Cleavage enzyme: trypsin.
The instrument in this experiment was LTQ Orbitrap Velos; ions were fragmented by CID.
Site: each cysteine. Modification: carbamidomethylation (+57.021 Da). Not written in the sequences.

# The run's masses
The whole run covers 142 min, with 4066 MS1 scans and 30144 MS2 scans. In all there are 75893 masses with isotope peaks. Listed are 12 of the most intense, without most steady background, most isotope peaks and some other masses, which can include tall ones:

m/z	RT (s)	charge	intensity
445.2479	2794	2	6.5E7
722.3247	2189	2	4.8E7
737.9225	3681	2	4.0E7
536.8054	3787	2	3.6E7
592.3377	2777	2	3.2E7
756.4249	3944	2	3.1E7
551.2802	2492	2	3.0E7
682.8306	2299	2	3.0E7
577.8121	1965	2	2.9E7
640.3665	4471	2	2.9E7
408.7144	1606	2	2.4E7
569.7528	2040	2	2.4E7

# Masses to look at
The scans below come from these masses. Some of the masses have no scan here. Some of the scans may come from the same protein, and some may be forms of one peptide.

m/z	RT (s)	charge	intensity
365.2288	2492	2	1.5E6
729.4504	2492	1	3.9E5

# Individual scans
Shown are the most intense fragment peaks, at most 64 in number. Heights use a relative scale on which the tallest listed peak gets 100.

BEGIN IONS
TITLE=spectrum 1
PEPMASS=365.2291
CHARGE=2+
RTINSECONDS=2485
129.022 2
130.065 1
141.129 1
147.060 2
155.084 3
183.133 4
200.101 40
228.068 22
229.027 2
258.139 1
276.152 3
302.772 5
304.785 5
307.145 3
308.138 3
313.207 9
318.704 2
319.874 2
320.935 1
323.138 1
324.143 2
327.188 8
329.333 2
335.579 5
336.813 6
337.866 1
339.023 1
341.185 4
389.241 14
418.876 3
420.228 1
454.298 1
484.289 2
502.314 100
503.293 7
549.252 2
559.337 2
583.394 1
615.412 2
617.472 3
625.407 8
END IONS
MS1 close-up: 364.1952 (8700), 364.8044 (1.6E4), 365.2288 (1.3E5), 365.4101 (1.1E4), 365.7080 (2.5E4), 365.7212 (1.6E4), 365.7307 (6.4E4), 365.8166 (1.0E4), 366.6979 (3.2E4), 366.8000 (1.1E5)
Candidate: AVGILEK [confident]
Ion assignments: 258.139 (y(2)-H2O), 276.152 (y(2)), 454.298 (b(5)), 502.314 (y(4)), 559.337 (y(5))

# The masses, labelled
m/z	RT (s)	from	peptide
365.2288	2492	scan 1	AVGILEK
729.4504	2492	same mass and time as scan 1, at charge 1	AVGILEK